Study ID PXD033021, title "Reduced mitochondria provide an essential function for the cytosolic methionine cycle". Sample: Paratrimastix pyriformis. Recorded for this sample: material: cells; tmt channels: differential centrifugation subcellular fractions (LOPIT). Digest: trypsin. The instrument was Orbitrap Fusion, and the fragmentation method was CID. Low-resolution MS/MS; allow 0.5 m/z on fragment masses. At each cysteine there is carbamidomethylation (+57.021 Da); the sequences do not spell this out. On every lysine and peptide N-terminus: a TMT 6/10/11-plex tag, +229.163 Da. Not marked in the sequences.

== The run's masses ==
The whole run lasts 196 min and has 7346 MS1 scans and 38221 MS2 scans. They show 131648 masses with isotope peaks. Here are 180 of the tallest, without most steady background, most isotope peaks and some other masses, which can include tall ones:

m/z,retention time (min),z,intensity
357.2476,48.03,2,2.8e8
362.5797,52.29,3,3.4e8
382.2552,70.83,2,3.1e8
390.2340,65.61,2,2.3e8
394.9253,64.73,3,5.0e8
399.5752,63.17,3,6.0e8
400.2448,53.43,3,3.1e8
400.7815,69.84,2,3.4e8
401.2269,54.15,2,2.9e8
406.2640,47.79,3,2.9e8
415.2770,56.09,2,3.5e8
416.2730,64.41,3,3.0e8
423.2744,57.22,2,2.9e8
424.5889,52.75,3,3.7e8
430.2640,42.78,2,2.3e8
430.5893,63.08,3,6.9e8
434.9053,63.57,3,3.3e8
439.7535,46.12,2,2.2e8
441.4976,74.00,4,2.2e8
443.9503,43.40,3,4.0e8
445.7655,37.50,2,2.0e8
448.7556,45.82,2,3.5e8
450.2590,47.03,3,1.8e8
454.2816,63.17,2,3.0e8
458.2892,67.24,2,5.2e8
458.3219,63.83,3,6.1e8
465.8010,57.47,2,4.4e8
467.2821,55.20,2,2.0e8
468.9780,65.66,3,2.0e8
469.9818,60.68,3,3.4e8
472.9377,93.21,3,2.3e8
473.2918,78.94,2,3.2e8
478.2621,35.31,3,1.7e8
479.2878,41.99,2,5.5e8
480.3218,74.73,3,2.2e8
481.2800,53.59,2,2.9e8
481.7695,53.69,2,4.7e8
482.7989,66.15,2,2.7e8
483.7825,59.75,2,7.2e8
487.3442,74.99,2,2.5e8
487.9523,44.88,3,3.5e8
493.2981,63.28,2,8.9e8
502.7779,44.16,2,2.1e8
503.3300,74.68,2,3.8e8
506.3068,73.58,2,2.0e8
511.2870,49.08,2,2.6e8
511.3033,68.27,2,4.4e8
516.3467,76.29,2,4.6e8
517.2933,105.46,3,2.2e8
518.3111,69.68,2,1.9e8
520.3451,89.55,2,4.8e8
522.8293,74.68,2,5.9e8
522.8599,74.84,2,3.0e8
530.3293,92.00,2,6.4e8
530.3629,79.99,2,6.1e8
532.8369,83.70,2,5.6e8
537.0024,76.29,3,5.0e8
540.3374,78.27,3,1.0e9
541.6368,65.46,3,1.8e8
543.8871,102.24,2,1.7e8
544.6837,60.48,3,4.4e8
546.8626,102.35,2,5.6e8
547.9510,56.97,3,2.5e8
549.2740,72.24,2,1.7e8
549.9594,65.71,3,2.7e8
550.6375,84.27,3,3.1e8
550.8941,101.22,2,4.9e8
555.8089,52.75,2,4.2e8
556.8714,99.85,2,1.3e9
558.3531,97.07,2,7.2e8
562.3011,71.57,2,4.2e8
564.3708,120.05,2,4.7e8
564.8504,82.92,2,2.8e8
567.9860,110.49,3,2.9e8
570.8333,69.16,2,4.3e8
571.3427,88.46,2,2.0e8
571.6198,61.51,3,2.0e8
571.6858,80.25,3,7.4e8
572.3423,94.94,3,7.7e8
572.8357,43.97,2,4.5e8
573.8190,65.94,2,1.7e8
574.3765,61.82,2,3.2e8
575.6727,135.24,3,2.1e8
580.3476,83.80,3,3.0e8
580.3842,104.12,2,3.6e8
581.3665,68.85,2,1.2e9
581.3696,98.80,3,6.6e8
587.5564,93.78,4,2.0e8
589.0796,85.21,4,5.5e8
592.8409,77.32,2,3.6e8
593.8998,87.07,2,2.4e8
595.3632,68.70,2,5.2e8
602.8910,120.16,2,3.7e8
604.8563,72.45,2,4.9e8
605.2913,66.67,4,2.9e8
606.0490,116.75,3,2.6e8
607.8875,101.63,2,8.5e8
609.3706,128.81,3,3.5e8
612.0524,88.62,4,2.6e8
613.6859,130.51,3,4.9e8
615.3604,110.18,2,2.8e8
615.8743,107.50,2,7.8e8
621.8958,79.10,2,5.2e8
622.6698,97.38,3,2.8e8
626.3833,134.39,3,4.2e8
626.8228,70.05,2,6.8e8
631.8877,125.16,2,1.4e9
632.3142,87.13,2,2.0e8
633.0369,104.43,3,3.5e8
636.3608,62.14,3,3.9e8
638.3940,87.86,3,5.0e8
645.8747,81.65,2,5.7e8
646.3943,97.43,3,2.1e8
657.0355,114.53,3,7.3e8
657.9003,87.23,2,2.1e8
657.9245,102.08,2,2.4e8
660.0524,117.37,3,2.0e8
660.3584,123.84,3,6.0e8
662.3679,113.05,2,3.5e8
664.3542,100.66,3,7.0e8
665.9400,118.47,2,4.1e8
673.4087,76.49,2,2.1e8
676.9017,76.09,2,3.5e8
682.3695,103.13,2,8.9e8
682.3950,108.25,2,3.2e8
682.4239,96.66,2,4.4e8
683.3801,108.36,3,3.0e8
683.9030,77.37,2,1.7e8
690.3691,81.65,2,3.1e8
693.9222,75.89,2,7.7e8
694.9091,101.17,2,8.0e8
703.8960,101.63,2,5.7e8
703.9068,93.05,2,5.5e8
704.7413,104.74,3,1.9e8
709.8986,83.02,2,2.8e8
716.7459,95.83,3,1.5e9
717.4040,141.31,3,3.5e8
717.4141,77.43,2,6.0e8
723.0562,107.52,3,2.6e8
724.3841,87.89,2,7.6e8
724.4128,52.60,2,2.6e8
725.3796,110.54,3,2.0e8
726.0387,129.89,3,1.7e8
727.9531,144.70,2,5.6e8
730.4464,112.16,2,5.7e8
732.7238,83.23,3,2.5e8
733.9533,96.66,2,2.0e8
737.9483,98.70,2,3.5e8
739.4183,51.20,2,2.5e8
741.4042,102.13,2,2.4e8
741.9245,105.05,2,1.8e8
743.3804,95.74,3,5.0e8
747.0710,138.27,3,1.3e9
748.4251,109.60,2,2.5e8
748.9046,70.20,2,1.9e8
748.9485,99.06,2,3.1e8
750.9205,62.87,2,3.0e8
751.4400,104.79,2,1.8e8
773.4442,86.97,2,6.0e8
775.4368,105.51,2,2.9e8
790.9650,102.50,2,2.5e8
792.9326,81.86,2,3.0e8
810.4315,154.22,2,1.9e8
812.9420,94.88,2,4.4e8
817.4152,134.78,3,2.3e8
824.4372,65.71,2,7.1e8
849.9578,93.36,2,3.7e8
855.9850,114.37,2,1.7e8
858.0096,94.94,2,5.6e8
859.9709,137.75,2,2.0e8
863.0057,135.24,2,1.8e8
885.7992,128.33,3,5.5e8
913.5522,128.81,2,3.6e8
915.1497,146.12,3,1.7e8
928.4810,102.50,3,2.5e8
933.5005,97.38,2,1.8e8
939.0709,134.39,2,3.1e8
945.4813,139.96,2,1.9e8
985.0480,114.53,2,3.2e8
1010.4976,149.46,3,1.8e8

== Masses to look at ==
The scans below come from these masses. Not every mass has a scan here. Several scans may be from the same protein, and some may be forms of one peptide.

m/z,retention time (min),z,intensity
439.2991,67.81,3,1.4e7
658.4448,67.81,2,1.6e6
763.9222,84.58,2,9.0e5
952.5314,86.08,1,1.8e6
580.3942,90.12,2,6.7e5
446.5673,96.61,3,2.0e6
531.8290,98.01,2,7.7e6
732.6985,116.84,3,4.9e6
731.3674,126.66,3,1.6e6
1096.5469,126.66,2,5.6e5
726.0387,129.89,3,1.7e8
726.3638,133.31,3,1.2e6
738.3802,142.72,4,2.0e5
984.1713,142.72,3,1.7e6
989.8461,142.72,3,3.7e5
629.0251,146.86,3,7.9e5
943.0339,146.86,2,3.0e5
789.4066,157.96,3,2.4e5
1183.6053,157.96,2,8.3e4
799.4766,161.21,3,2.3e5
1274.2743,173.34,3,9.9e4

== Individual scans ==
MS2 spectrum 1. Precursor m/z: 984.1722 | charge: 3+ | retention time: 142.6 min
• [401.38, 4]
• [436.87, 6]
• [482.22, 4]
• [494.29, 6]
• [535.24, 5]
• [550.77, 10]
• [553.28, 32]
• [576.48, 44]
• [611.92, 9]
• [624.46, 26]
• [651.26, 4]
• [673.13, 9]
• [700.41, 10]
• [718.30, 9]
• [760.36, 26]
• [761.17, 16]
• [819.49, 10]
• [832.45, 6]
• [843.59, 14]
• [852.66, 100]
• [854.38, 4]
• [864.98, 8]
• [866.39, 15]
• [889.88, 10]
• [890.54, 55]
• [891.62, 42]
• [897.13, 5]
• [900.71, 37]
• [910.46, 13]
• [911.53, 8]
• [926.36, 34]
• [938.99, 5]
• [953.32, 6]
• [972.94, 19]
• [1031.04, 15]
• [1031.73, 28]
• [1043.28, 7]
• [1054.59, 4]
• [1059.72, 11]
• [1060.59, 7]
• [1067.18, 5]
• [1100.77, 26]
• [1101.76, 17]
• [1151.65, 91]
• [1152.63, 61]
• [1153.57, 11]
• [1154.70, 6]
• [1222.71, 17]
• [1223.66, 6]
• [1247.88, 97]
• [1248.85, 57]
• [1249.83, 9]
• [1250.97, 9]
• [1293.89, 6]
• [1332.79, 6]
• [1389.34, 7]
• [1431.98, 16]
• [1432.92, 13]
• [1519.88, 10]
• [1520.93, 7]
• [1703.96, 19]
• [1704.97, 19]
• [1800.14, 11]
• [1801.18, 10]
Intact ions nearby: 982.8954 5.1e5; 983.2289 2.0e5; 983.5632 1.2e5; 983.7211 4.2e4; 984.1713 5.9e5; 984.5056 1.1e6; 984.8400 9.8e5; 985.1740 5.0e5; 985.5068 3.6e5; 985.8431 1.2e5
ID: FNQVTAPLFPSPEAAPGMTNEAYLR - 99%
Fragment matches: [(576.48, "y10^2"), (611.92, "y11^2"), (624.46, "b9^2"), (651.26, "y5"), (673.13, "b10^2"), (700.41, "b4-H2O"), (718.30, "b4"), (760.36, "y14^2"), (819.49, "b5"), (843.59, "y16-H2O^2"), (852.66, "y16^2"), (864.98, "b14^2"), (866.39, "y7"), (890.54, "b6"), (900.71, "b15^2"), (926.36, "y17^2"), (1031.04, "y19^2"), (1043.28, "b18^2"), (1054.59, "y9"), (1100.77, "b8"), (1101.76, "b8+i"), (1151.65, "y10"), (1152.63, "y10+i"), (1222.71, "y11"), (1223.66, "y11+i"), (1247.88, "b9"), (1248.85, "b9+i"), (1250.97, "b22^2"), (1293.89, "y12"), (1431.98, "b11"), (1432.92, "b11+i"), (1519.88, "y14"), (1520.93, "y14+i"), (1703.96, "y16"), (1704.97, "y16+i"), (1800.14, "b15"), (1801.18, "b15+i")]

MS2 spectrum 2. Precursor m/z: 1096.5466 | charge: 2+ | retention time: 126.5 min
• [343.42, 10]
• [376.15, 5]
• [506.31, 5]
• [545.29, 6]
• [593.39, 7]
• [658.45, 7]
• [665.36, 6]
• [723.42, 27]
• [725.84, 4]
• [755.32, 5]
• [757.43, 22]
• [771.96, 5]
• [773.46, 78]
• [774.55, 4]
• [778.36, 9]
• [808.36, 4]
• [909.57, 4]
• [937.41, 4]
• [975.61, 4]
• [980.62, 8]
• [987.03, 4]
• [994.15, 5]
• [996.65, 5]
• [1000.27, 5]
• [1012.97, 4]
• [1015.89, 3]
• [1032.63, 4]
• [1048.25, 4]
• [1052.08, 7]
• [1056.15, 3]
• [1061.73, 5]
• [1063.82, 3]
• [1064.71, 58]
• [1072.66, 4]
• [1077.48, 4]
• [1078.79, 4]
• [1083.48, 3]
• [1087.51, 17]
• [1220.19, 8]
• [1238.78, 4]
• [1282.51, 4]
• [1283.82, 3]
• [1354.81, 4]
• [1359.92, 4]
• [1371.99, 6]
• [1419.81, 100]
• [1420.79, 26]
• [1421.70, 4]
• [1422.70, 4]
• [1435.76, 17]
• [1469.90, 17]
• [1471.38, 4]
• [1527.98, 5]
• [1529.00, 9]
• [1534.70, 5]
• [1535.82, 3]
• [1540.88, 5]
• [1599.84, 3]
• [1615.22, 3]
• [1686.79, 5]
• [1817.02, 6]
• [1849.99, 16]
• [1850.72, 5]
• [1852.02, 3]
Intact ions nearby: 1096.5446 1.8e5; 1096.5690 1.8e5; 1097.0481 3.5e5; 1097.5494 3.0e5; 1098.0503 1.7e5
ID: IW(ox)LDPSEAQEISMANSR - 90%
Fragment matches: [(343.42, "b1"), (376.15, "y3"), (658.45, "b3"), (665.36, "y6"), (773.46, "b4"), (774.55, "b4+i"), (778.36, "y7"), (1087.51, "precursor-H2O^2"), (1419.81, "y13"), (1420.79, "y13+i"), (1527.98, "b11"), (1534.70, "y14"), (1535.82, "y14+i"), (1817.02, "b14"), (1849.99, "y16")]

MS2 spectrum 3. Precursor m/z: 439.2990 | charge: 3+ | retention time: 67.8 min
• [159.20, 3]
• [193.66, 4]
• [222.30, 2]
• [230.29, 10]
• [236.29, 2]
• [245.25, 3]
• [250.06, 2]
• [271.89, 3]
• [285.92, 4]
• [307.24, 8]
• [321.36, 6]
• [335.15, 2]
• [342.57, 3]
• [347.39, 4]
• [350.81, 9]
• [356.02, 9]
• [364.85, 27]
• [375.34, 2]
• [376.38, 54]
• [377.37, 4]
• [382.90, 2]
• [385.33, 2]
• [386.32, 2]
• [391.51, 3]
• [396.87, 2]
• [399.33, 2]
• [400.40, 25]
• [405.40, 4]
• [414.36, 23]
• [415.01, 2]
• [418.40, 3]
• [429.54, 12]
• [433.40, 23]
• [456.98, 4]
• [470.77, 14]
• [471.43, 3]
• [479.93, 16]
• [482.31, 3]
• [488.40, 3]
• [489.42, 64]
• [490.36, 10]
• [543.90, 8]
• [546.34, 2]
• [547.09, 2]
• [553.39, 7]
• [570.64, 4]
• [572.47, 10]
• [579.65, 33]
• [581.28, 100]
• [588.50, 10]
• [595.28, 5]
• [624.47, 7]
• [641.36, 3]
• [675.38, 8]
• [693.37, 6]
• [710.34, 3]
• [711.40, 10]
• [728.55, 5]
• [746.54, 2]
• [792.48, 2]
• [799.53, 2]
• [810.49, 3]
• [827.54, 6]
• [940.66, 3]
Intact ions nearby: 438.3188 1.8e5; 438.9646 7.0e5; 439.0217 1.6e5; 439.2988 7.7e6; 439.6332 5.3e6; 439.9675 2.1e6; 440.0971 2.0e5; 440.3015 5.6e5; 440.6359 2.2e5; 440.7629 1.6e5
ID: RLAASVLK - 99%
Fragment matches: [(193.66, "b1^2"), (245.25, "y2^2"), (321.36, "b4^2"), (356.02, "b5-H2O^2"), (364.85, "b5^2 or y5-H2O^2"), (376.38, "y1"), (377.37, "y1+i"), (386.32, "b1"), (400.40, "y6-H2O^2"), (414.36, "b6^2"), (433.40, "precursor-H2O^3"), (470.77, "b7^2"), (489.42, "y2"), (490.36, "y2+i"), (553.39, "b3-NH3"), (588.50, "y3"), (624.47, "b4-NH3"), (728.55, "b5"), (746.54, "y5"), (827.54, "b6"), (940.66, "b7")]

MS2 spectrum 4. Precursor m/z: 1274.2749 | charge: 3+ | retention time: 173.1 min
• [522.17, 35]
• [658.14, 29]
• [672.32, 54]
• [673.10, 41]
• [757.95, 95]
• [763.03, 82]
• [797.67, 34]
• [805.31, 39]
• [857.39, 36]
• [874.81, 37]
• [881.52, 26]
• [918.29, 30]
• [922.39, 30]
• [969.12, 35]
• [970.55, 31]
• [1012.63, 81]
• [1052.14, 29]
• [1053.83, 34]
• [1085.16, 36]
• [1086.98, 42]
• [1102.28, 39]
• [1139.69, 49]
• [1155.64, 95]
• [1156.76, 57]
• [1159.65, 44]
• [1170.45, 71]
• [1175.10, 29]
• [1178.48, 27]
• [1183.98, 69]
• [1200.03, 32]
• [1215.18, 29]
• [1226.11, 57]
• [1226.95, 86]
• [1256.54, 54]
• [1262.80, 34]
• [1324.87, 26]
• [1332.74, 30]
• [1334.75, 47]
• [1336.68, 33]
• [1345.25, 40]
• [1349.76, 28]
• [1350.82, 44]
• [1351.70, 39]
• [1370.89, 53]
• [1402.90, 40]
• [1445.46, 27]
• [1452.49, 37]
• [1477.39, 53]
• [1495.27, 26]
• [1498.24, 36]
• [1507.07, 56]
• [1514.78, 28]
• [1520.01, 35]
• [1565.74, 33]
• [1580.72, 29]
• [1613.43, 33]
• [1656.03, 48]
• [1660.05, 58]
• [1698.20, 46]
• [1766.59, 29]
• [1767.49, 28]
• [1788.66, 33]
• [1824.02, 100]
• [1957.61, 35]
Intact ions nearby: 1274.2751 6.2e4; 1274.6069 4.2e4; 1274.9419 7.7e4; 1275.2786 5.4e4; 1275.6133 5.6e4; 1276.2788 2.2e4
ID: QEWPAQWPNFISEIVDSSQSNETLCENNLR - 90%
Fragment matches: [(805.31, "y6"), (918.29, "y7"), (969.12, "b6"), (1085.16, "b16^2"), (1324.87, "y23-NH3^2 or y23-H2O^2"), (1452.49, "b23^2"), (1477.39, "y12"), (1766.59, "y15"), (1767.49, "y15+i"), (1824.02, "b29^2")]

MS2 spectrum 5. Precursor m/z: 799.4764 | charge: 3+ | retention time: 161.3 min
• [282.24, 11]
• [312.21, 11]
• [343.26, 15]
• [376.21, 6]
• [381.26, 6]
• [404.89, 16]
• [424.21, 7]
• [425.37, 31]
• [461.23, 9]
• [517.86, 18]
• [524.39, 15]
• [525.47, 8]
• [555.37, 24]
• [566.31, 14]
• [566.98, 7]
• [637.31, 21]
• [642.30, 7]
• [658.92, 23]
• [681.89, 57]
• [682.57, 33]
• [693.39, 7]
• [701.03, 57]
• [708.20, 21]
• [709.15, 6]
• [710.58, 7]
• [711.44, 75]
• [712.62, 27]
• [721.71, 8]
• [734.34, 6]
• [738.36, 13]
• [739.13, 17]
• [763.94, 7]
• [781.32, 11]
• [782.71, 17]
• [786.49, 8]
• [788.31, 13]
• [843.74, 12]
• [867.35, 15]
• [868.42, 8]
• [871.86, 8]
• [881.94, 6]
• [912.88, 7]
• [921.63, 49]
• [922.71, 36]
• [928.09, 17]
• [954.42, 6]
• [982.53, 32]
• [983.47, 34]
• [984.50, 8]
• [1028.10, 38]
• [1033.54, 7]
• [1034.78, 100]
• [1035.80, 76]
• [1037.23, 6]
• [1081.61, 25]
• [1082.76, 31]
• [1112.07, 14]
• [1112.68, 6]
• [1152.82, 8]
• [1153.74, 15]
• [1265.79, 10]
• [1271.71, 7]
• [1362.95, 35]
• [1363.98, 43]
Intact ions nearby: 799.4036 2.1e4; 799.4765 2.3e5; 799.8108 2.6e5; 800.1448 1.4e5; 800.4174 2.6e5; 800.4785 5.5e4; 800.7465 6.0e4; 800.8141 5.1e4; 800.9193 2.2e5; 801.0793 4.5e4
ID: LPN(deam)GVPLLPLAVDETLVLHR - 95%
Fragment matches: [(312.21, "y2"), (343.26, "b1"), (404.89, "b6^2"), (425.37, "y3"), (517.86, "b8^2"), (524.39, "y4"), (555.37, "b3"), (637.31, "y5"), (681.89, "y12^2"), (693.39, "b5-H2O"), (708.20, "b12^2"), (711.44, "b5"), (712.62, "b5+i"), (738.36, "y6 or y13^2"), (843.74, "y15^2"), (921.63, "b7 or y17^2"), (928.09, "b16-H2O^2"), (982.53, "y8"), (1081.61, "y9"), (1112.07, "b19^2"), (1152.82, "y10"), (1265.79, "y11"), (1362.95, "y12")]

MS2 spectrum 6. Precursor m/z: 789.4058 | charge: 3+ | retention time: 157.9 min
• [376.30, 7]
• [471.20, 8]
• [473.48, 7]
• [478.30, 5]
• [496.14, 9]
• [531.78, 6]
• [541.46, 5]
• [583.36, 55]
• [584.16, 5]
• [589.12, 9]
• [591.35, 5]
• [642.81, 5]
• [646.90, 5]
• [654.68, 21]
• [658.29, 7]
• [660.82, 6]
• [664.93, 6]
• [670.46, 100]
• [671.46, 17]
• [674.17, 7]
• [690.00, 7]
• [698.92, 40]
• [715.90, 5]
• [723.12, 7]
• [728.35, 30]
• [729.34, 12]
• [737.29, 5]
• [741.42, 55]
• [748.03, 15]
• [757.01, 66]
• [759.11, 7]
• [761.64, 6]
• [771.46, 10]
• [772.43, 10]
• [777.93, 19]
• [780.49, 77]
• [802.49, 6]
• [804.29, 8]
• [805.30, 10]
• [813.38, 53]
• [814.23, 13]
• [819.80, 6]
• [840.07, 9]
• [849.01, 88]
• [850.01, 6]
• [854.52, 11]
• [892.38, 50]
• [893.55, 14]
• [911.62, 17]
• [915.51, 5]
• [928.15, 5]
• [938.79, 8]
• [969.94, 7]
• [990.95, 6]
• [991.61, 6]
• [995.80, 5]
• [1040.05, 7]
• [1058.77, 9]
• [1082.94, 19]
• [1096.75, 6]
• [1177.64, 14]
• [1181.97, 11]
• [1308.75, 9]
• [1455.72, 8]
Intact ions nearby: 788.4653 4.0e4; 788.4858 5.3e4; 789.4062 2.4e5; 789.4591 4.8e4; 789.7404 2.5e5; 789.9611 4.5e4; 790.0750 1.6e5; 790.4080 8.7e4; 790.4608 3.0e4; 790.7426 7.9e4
ID: SQTSGDWADMFGLASPVVLR - 99%
Fragment matches: [(583.36, "y5"), (584.16, "y5+i"), (654.68, "b10^2"), (670.46, "y6"), (671.46, "y6+i"), (728.35, "b11^2"), (741.42, "y7"), (748.03, "b12-H2O^2"), (757.01, "b12^2"), (804.29, "b13-H2O^2"), (805.30, "b6"), (813.38, "b13^2"), (840.07, "b14-H2O^2"), (849.01, "b14^2"), (854.52, "y8"), (892.38, "b15^2"), (911.62, "y9"), (991.61, "b7"), (1040.05, "b18^2"), (1058.77, "y10"), (1096.75, "b19^2"), (1177.64, "b9"), (1308.75, "b10"), (1455.72, "b11")]

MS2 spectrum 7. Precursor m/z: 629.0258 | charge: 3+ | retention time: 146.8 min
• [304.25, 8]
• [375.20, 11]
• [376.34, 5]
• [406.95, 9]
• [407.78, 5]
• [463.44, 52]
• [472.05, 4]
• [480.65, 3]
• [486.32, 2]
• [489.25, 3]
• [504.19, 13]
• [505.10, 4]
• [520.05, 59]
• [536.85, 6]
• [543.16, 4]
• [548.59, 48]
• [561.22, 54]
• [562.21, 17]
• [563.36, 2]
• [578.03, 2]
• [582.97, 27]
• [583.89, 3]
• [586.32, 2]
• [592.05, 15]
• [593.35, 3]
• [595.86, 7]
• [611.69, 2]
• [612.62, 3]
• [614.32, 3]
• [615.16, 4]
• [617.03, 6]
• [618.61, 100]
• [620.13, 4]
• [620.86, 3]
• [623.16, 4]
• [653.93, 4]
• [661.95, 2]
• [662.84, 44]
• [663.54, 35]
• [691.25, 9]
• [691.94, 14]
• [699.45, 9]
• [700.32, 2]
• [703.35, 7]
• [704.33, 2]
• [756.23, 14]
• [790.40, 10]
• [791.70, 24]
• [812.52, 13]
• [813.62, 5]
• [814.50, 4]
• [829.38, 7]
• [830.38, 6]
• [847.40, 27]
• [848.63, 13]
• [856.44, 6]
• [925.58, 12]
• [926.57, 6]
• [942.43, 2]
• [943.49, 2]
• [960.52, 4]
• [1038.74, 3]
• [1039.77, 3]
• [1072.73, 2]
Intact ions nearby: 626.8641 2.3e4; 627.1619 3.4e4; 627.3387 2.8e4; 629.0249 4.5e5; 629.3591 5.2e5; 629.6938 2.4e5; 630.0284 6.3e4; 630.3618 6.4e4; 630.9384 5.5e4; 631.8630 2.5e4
ID: IDAGLLLLGSAAGEAER - 99%
Fragment matches: [(304.25, "y2"), (375.20, "y3"), (406.95, "b6^2"), (463.44, "b7^2"), (486.32, "y4-H2O"), (504.19, "y4"), (505.10, "y4+i"), (520.05, "b8^2"), (548.59, "b9^2"), (561.22, "y5"), (562.21, "y5+i"), (582.97, "b10-H2O^2"), (586.32, "b4"), (592.05, "b10^2"), (614.32, "y6-H2O"), (618.61, "b11-H2O^2"), (662.84, "b12^2"), (691.25, "b13^2"), (699.45, "b5"), (700.32, "b5+i"), (703.35, "y7"), (704.33, "y7+i"), (756.23, "b14^2"), (790.40, "y8"), (791.70, "b15^2"), (812.52, "b6"), (813.62, "b6+i"), (829.38, "y9-H2O"), (847.40, "y9"), (925.58, "b7"), (926.57, "b7+i"), (942.43, "y10-H2O"), (943.49, "y10-NH3"), (960.52, "y10"), (1038.74, "b8")]

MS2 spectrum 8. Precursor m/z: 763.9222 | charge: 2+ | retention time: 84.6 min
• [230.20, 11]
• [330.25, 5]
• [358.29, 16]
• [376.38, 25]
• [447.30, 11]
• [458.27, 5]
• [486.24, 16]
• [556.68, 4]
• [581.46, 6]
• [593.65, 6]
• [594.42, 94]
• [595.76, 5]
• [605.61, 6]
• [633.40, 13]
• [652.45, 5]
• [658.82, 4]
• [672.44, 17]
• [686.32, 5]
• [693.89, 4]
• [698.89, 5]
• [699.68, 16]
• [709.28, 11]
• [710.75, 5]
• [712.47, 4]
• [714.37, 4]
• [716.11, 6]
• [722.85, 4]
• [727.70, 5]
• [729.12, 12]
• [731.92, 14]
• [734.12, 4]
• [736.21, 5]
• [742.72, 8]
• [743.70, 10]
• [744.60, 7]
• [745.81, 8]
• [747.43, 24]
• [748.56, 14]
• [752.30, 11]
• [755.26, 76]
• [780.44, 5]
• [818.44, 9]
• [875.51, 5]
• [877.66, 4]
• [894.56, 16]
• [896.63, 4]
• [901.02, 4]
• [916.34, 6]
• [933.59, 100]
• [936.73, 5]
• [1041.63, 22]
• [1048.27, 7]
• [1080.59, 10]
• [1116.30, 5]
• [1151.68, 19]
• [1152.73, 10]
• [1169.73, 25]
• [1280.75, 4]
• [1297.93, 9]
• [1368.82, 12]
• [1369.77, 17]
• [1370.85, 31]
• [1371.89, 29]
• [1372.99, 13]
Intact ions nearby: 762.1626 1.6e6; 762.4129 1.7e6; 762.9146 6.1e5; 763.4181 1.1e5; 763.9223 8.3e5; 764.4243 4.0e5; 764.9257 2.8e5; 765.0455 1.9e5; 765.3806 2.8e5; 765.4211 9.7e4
ID: QQFNADFAK - 99%
Fragment matches: [(330.25, "a1"), (358.29, "b1"), (376.38, "y1"), (447.30, "y2"), (458.27, "a2"), (486.24, "b2"), (594.42, "y3"), (633.40, "b3"), (747.43, "b4"), (748.56, "b4+i"), (755.26, "precursor-H2O^2"), (780.44, "y5"), (818.44, "b5"), (894.56, "y6"), (933.59, "b6"), (1041.63, "y7"), (1080.59, "b7"), (1151.68, "b8"), (1152.73, "b8+i"), (1169.73, "y8")]

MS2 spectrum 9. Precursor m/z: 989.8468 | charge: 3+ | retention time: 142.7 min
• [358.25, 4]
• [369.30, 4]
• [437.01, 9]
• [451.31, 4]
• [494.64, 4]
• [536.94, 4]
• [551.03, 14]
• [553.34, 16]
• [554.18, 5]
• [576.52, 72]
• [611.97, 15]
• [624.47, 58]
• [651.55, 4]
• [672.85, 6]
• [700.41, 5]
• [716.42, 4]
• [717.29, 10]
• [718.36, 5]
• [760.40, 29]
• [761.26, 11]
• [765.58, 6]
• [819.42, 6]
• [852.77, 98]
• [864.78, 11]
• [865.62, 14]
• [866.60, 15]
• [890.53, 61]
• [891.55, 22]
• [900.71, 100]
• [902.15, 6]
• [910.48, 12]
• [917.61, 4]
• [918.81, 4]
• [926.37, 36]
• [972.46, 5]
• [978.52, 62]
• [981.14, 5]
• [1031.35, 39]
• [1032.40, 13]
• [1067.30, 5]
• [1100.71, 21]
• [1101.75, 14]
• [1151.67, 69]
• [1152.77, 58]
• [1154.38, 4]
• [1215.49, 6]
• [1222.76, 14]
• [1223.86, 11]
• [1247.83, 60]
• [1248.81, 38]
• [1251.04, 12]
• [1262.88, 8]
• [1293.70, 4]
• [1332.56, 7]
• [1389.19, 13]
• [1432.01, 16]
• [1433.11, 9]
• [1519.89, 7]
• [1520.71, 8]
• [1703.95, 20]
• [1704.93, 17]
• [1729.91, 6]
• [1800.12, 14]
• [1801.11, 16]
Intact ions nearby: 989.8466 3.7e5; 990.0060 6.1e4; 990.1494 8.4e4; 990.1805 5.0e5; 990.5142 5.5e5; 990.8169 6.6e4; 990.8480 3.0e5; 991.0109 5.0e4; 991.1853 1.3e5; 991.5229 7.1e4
ID: FNQVTAPLFPSPEAAPGM(ox)TNEAYLR picked at isotope +1 - 85%; another sequence or form - 15%
Fragment matches: [(451.31, "y3"), (551.03, "b8^2"), (624.47, "b9^2"), (651.55, "y5"), (765.58, "y6"), (866.60, "y7"), (890.53, "b6"), (891.55, "b6+i"), (900.71, "b15^2"), (1100.71, "b8"), (1247.83, "b9"), (1248.81, "b9+i"), (1432.01, "b11"), (1433.11, "b11+i"), (1800.12, "b15"), (1801.11, "b15+i")]

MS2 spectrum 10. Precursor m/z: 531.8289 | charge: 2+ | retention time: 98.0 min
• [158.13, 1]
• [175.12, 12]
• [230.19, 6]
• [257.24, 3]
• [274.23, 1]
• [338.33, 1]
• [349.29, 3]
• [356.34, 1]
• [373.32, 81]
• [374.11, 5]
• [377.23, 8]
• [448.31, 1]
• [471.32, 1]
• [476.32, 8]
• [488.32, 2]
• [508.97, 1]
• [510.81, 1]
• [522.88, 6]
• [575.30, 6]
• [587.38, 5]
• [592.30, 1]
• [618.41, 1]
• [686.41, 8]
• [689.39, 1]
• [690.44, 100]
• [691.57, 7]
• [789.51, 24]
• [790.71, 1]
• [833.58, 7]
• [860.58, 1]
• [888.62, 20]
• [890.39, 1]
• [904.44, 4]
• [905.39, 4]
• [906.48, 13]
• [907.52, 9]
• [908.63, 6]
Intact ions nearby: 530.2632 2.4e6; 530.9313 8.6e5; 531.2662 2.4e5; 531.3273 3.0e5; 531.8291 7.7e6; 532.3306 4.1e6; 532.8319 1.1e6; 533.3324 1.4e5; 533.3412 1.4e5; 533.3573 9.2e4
ID: FVVDVVR - 99%
Fragment matches: [(175.12, "y1"), (257.24, "y2-NH3"), (274.23, "y2"), (349.29, "a1"), (373.32, "y3"), (377.23, "b1"), (448.31, "a2"), (476.32, "b2"), (488.32, "y4"), (522.88, "precursor-H2O^2"), (575.30, "b3"), (587.38, "y5"), (686.41, "y6"), (690.44, "b4"), (691.57, "b4+i"), (789.51, "b5"), (790.71, "b5+i"), (888.62, "b6")]

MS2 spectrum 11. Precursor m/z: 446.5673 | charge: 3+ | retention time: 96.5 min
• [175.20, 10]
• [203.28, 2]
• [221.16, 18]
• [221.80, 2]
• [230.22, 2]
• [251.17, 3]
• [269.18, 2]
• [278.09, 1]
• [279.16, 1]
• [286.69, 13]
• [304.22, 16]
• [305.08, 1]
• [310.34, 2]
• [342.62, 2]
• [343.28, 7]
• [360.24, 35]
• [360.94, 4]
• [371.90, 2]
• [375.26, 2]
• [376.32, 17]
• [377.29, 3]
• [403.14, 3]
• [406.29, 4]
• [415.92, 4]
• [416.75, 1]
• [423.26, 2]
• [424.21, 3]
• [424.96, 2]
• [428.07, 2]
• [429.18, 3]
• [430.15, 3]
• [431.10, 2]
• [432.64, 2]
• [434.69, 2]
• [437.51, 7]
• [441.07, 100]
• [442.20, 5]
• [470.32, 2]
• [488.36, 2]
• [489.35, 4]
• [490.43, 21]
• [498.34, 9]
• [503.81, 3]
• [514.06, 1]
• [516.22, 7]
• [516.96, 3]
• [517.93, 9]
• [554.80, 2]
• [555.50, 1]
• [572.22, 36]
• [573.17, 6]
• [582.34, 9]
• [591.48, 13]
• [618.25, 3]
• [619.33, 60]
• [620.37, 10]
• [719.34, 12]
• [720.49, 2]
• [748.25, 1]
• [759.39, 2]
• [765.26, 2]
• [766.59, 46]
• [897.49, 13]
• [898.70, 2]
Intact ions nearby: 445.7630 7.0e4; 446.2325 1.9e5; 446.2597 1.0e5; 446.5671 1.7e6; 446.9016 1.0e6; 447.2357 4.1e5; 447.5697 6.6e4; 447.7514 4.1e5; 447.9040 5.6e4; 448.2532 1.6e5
ID: LFEFMHER - 99%
Fragment matches: [(175.20, "y1"), (221.16, "y3^2"), (286.69, "y4^2"), (304.22, "y2"), (343.28, "b1"), (360.24, "y5^2"), (424.21, "y3-NH3"), (490.43, "b2"), (498.34, "y7^2"), (517.93, "b6^2"), (572.22, "y4"), (573.17, "y4+i"), (582.34, "b7^2"), (591.48, "a3"), (619.33, "b3"), (620.37, "b3+i"), (719.34, "y5"), (720.49, "y5+i"), (766.59, "b4"), (897.49, "b5")]

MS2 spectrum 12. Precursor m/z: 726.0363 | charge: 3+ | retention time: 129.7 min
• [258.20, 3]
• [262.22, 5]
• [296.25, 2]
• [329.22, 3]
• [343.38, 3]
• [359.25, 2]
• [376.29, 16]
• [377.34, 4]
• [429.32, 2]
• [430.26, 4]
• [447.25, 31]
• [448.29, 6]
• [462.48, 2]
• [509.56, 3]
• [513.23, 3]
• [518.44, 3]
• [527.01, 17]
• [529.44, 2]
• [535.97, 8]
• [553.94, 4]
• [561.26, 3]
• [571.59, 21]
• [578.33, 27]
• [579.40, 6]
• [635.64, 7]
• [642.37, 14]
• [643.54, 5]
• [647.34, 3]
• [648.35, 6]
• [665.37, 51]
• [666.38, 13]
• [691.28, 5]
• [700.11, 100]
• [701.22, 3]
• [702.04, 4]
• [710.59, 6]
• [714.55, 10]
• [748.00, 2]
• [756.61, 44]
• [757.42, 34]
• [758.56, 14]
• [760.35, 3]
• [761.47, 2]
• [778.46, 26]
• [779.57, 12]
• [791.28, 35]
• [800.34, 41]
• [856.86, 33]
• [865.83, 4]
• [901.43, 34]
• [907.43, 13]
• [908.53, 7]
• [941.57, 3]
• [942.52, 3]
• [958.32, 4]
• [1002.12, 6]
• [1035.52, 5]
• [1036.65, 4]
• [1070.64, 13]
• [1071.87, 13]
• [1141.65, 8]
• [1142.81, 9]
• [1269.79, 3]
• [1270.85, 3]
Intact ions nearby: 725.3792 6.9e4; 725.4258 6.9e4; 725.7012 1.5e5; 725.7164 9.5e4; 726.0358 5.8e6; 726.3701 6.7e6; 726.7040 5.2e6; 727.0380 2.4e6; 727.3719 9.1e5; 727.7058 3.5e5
Against scan 2, this peptide measures about 15.99 Da lighter. Recurring here: scan 2's b1, y3, y6 and y7. Shifted by that mass: that scan's b3 to 642.37.
ID: IWLDPSEAQEISMANSR - 99%
Fragment matches: [(262.22, "y2"), (343.38, "b1"), (359.25, "y3-NH3"), (376.29, "y3"), (377.34, "y3+i"), (429.32, "y4-H2O"), (430.26, "y4-NH3"), (447.25, "y4"), (448.29, "y4+i"), (518.44, "y9^2"), (529.44, "b2"), (535.97, "b7^2"), (553.94, "y10^2"), (561.26, "y5-NH3"), (571.59, "b8^2"), (578.33, "y5"), (579.40, "y5+i"), (642.37, "b3"), (643.54, "b3+i"), (647.34, "y6-H2O"), (648.35, "y6-NH3"), (665.37, "y6"), (666.38, "y6+i"), (700.11, "b10^2"), (710.59, "y13^2"), (756.61, "b11^2"), (760.35, "y7-H2O"), (778.46, "y7"), (779.57, "y7+i"), (791.28, "b12-H2O^2"), (800.34, "b12^2"), (901.43, "b14^2"), (907.43, "y8"), (941.57, "b6"), (1035.52, "y9"), (1036.65, "y9+i"), (1070.64, "b7"), (1141.65, "b8"), (1269.79, "b9")]

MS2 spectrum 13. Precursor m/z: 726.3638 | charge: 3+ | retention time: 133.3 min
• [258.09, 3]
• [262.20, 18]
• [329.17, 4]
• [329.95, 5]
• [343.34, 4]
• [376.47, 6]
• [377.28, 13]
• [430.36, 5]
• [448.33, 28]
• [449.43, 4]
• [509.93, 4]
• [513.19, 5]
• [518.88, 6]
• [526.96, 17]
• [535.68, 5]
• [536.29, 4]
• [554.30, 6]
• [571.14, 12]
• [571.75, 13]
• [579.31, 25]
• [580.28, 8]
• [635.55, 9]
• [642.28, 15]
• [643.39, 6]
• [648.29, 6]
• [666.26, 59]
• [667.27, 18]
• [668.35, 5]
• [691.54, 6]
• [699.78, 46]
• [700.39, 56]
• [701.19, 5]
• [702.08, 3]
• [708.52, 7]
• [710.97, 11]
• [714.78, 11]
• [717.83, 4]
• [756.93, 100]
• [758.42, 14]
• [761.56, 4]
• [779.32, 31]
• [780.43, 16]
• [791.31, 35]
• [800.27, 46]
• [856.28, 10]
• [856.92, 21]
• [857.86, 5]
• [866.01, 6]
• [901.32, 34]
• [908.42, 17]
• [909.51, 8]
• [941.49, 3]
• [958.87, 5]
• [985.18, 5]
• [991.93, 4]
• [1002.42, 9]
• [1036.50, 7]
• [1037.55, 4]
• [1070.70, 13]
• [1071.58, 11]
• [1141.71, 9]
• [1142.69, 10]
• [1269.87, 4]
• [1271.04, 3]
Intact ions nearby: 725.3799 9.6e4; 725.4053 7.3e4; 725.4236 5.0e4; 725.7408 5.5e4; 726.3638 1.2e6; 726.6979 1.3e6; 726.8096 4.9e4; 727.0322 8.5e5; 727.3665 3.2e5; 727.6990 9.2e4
Relative to scan 12, this peptide measures about 0.98 Da heavier. The peaks in common include scan 12's b9, b10^2, b12^2, b14^2, y2, y9^2, y10^2 and y13^2.
ID: IWLDPSEAQEISMAN(deam)SR - 95%
Fragment matches: [(262.20, "y2"), (343.34, "b1"), (377.28, "y3"), (430.36, "y4-H2O"), (448.33, "y4"), (449.43, "y4+i"), (509.93, "y9-H2O^2"), (518.88, "y9^2"), (554.30, "y10^2"), (571.75, "b8^2"), (579.31, "y5"), (580.28, "y5+i"), (635.55, "b9^2"), (642.28, "b3"), (643.39, "b3+i"), (648.29, "y6-H2O"), (666.26, "y6"), (667.27, "y6+i"), (699.78, "b10^2"), (710.97, "y13^2"), (779.32, "y7"), (780.43, "y7+i"), (791.31, "b12-H2O^2"), (800.27, "b12^2"), (901.32, "b14^2"), (908.42, "y8"), (909.51, "y8+i"), (941.49, "b6"), (1002.42, "b16^2"), (1036.50, "y9"), (1037.55, "y9+i"), (1070.70, "b7"), (1141.71, "b8"), (1269.87, "b9"), (1271.04, "b9+i")]

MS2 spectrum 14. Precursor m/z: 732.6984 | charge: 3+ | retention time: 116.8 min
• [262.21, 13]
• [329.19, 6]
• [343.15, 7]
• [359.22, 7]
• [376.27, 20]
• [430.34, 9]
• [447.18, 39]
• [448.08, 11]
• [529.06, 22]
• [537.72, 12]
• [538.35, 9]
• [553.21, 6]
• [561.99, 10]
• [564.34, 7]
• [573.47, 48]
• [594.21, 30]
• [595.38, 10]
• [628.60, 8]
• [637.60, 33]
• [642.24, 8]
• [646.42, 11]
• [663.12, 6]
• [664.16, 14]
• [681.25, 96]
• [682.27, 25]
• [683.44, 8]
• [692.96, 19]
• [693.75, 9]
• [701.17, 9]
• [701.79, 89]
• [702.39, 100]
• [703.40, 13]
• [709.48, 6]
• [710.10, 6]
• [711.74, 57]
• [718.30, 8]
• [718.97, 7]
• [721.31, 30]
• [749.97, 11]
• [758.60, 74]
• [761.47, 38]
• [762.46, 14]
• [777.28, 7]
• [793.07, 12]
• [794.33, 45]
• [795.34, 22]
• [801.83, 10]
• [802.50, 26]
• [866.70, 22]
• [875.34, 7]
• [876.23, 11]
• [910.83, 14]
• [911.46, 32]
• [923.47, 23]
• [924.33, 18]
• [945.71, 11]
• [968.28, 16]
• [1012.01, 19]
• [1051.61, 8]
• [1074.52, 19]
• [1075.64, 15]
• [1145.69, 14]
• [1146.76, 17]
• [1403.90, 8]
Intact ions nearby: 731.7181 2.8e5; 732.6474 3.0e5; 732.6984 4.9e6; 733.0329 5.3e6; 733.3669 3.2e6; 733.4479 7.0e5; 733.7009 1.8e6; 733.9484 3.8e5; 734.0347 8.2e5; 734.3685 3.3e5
Against scan 12, this peptide measures about 19.99 Da heavier. Shared peaks include scan 12's b1, y2, y3 and y4.
ID: IW(kyn)LDPSEAQEISM(ox)ANSR - 80%; another sequence or form - 20%
Fragment matches: [(262.21, "y2"), (343.15, "b1"), (359.22, "y3-NH3"), (376.27, "y3"), (447.18, "y4"), (448.08, "y4+i"), (537.72, "b7^2"), (561.99, "y10^2"), (564.34, "b8-H2O^2"), (573.47, "b8^2"), (594.21, "y5"), (595.38, "y5+i"), (637.60, "b9^2"), (646.42, "b3"), (664.16, "y6-NH3"), (681.25, "y6"), (682.27, "y6+i"), (692.96, "b10-H2O^2"), (701.79, "b10^2"), (709.48, "y13-H2O^2"), (718.30, "y13^2"), (758.60, "b11^2"), (761.47, "b4"), (762.46, "b4+i"), (777.28, "y7-NH3"), (793.07, "b12-H2O^2"), (794.33, "y7"), (795.34, "y7+i"), (801.83, "b12^2"), (875.34, "b13^2"), (910.83, "b14^2"), (923.47, "y8"), (968.28, "b15^2"), (1074.52, "b7"), (1075.64, "b7+i"), (1145.69, "b8")]

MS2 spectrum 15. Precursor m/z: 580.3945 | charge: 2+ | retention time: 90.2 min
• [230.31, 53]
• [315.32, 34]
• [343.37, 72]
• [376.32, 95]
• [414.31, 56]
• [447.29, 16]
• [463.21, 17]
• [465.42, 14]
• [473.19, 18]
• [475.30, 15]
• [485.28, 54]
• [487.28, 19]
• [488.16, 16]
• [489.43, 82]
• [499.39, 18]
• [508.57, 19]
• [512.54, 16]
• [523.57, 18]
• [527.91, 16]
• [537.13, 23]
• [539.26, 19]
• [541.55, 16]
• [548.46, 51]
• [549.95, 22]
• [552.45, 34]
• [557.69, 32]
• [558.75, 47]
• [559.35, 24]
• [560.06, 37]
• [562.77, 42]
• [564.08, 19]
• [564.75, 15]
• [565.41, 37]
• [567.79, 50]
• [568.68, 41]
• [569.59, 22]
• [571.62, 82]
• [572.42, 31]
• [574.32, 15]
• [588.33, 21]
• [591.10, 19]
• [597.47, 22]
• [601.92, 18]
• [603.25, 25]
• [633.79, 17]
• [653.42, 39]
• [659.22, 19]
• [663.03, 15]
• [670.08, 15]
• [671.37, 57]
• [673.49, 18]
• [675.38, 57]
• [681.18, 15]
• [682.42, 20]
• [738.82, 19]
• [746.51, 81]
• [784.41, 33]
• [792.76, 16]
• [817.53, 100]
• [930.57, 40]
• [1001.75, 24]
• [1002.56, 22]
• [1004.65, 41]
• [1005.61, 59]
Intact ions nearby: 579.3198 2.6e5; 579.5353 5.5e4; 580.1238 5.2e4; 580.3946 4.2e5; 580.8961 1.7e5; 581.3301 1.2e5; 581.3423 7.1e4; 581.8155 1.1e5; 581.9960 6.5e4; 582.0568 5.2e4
Against scan 3, this peptide measures about 156.10 Da lighter. The peaks in common include scan 3's y1, y2, y3 and y5. Shifted by that mass: that scan's b6 to 671.37 (b5 here), b7 to 784.41 (b6 here).
ID: LAASVLK - 98%
Fragment matches: [(315.32, "a1"), (343.37, "b1"), (376.32, "y1"), (414.31, "b2"), (485.28, "b3"), (489.43, "y2"), (571.62, "precursor-H2O^2"), (588.33, "y3"), (671.37, "b5"), (675.38, "y4"), (746.51, "y5"), (784.41, "b6"), (817.53, "y6")]

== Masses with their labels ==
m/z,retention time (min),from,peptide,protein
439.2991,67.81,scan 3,RLAASVLK,Ribosomal protein L19 (A0ABQ8U7J0)
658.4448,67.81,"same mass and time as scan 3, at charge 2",RLAASVLK,Ribosomal protein L19 (A0ABQ8U7J0)
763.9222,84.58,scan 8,QQFNADFAK,Ribosomal protein L19 (A0ABQ8U7J0)
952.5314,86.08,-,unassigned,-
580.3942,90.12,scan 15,LAASVLK,Ribosomal protein L19 (A0ABQ8U7J0)
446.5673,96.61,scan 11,LFEFMHER,Ribosomal protein L19 (A0ABQ8U7J0)
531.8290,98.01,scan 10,FVVDVVR,Ribosomal protein L19 (A0ABQ8U7J0)
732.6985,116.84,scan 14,IW(kyn)LDPSEAQEISM(ox)ANSR (uncertain),"Ribosomal protein L19 (A0ABQ8U7J0), if the peptide is right"
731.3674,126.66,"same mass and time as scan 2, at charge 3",IW(ox)LDPSEAQEISMANSR,Ribosomal protein L19 (A0ABQ8U7J0)
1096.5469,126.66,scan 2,IW(ox)LDPSEAQEISMANSR,Ribosomal protein L19 (A0ABQ8U7J0)
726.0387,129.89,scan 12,IWLDPSEAQEISMANSR,Ribosomal protein L19 (A0ABQ8U7J0)
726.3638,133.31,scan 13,IWLDPSEAQEISMAN(deam)SR,Ribosomal protein L19 (A0ABQ8U7J0)
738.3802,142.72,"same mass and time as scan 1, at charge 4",FNQVTAPLFPSPEAAPGMTNEAYLR,Ribosomal protein L19 (A0ABQ8U7J0)
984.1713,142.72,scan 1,FNQVTAPLFPSPEAAPGMTNEAYLR,Ribosomal protein L19 (A0ABQ8U7J0)
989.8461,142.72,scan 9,FNQVTAPLFPSPEAAPGM(ox)TNEAYLR picked at isotope +1,Ribosomal protein L19 (A0ABQ8U7J0)
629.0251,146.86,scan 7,IDAGLLLLGSAAGEAER,Ribosomal protein L19 (A0ABQ8U7J0)
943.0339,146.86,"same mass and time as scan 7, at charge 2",IDAGLLLLGSAAGEAER,Ribosomal protein L19 (A0ABQ8U7J0)
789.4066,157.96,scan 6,SQTSGDWADMFGLASPVVLR,Ribosomal protein L19 (A0ABQ8U7J0)
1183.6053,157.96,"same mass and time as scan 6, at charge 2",SQTSGDWADMFGLASPVVLR,Ribosomal protein L19 (A0ABQ8U7J0)
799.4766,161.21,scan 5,LPN(deam)GVPLLPLAVDETLVLHR,Ribosomal protein L19 (A0ABQ8U7J0)
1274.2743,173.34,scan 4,QEWPAQWPNFISEIVDSSQSNETLCENNLR,Ribosomal protein L19 (A0ABQ8U7J0)

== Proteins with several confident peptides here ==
- Scans 1, 2, 3, 4, 5, 6, 7, 8, 9, 10, 11, 12, 13 and 15: 11 peptides of Ribosomal protein L19 (PAPYR_10548, A0ABQ8U7J0). These scans cover residues 128-157, 184-192, 500-506, 553-560, 930-954, 1189-1208, 1343-1362, 1626-1642, 2224-2231 and 2237-2253 of its 2408 residues. Scan 14 may belong here too.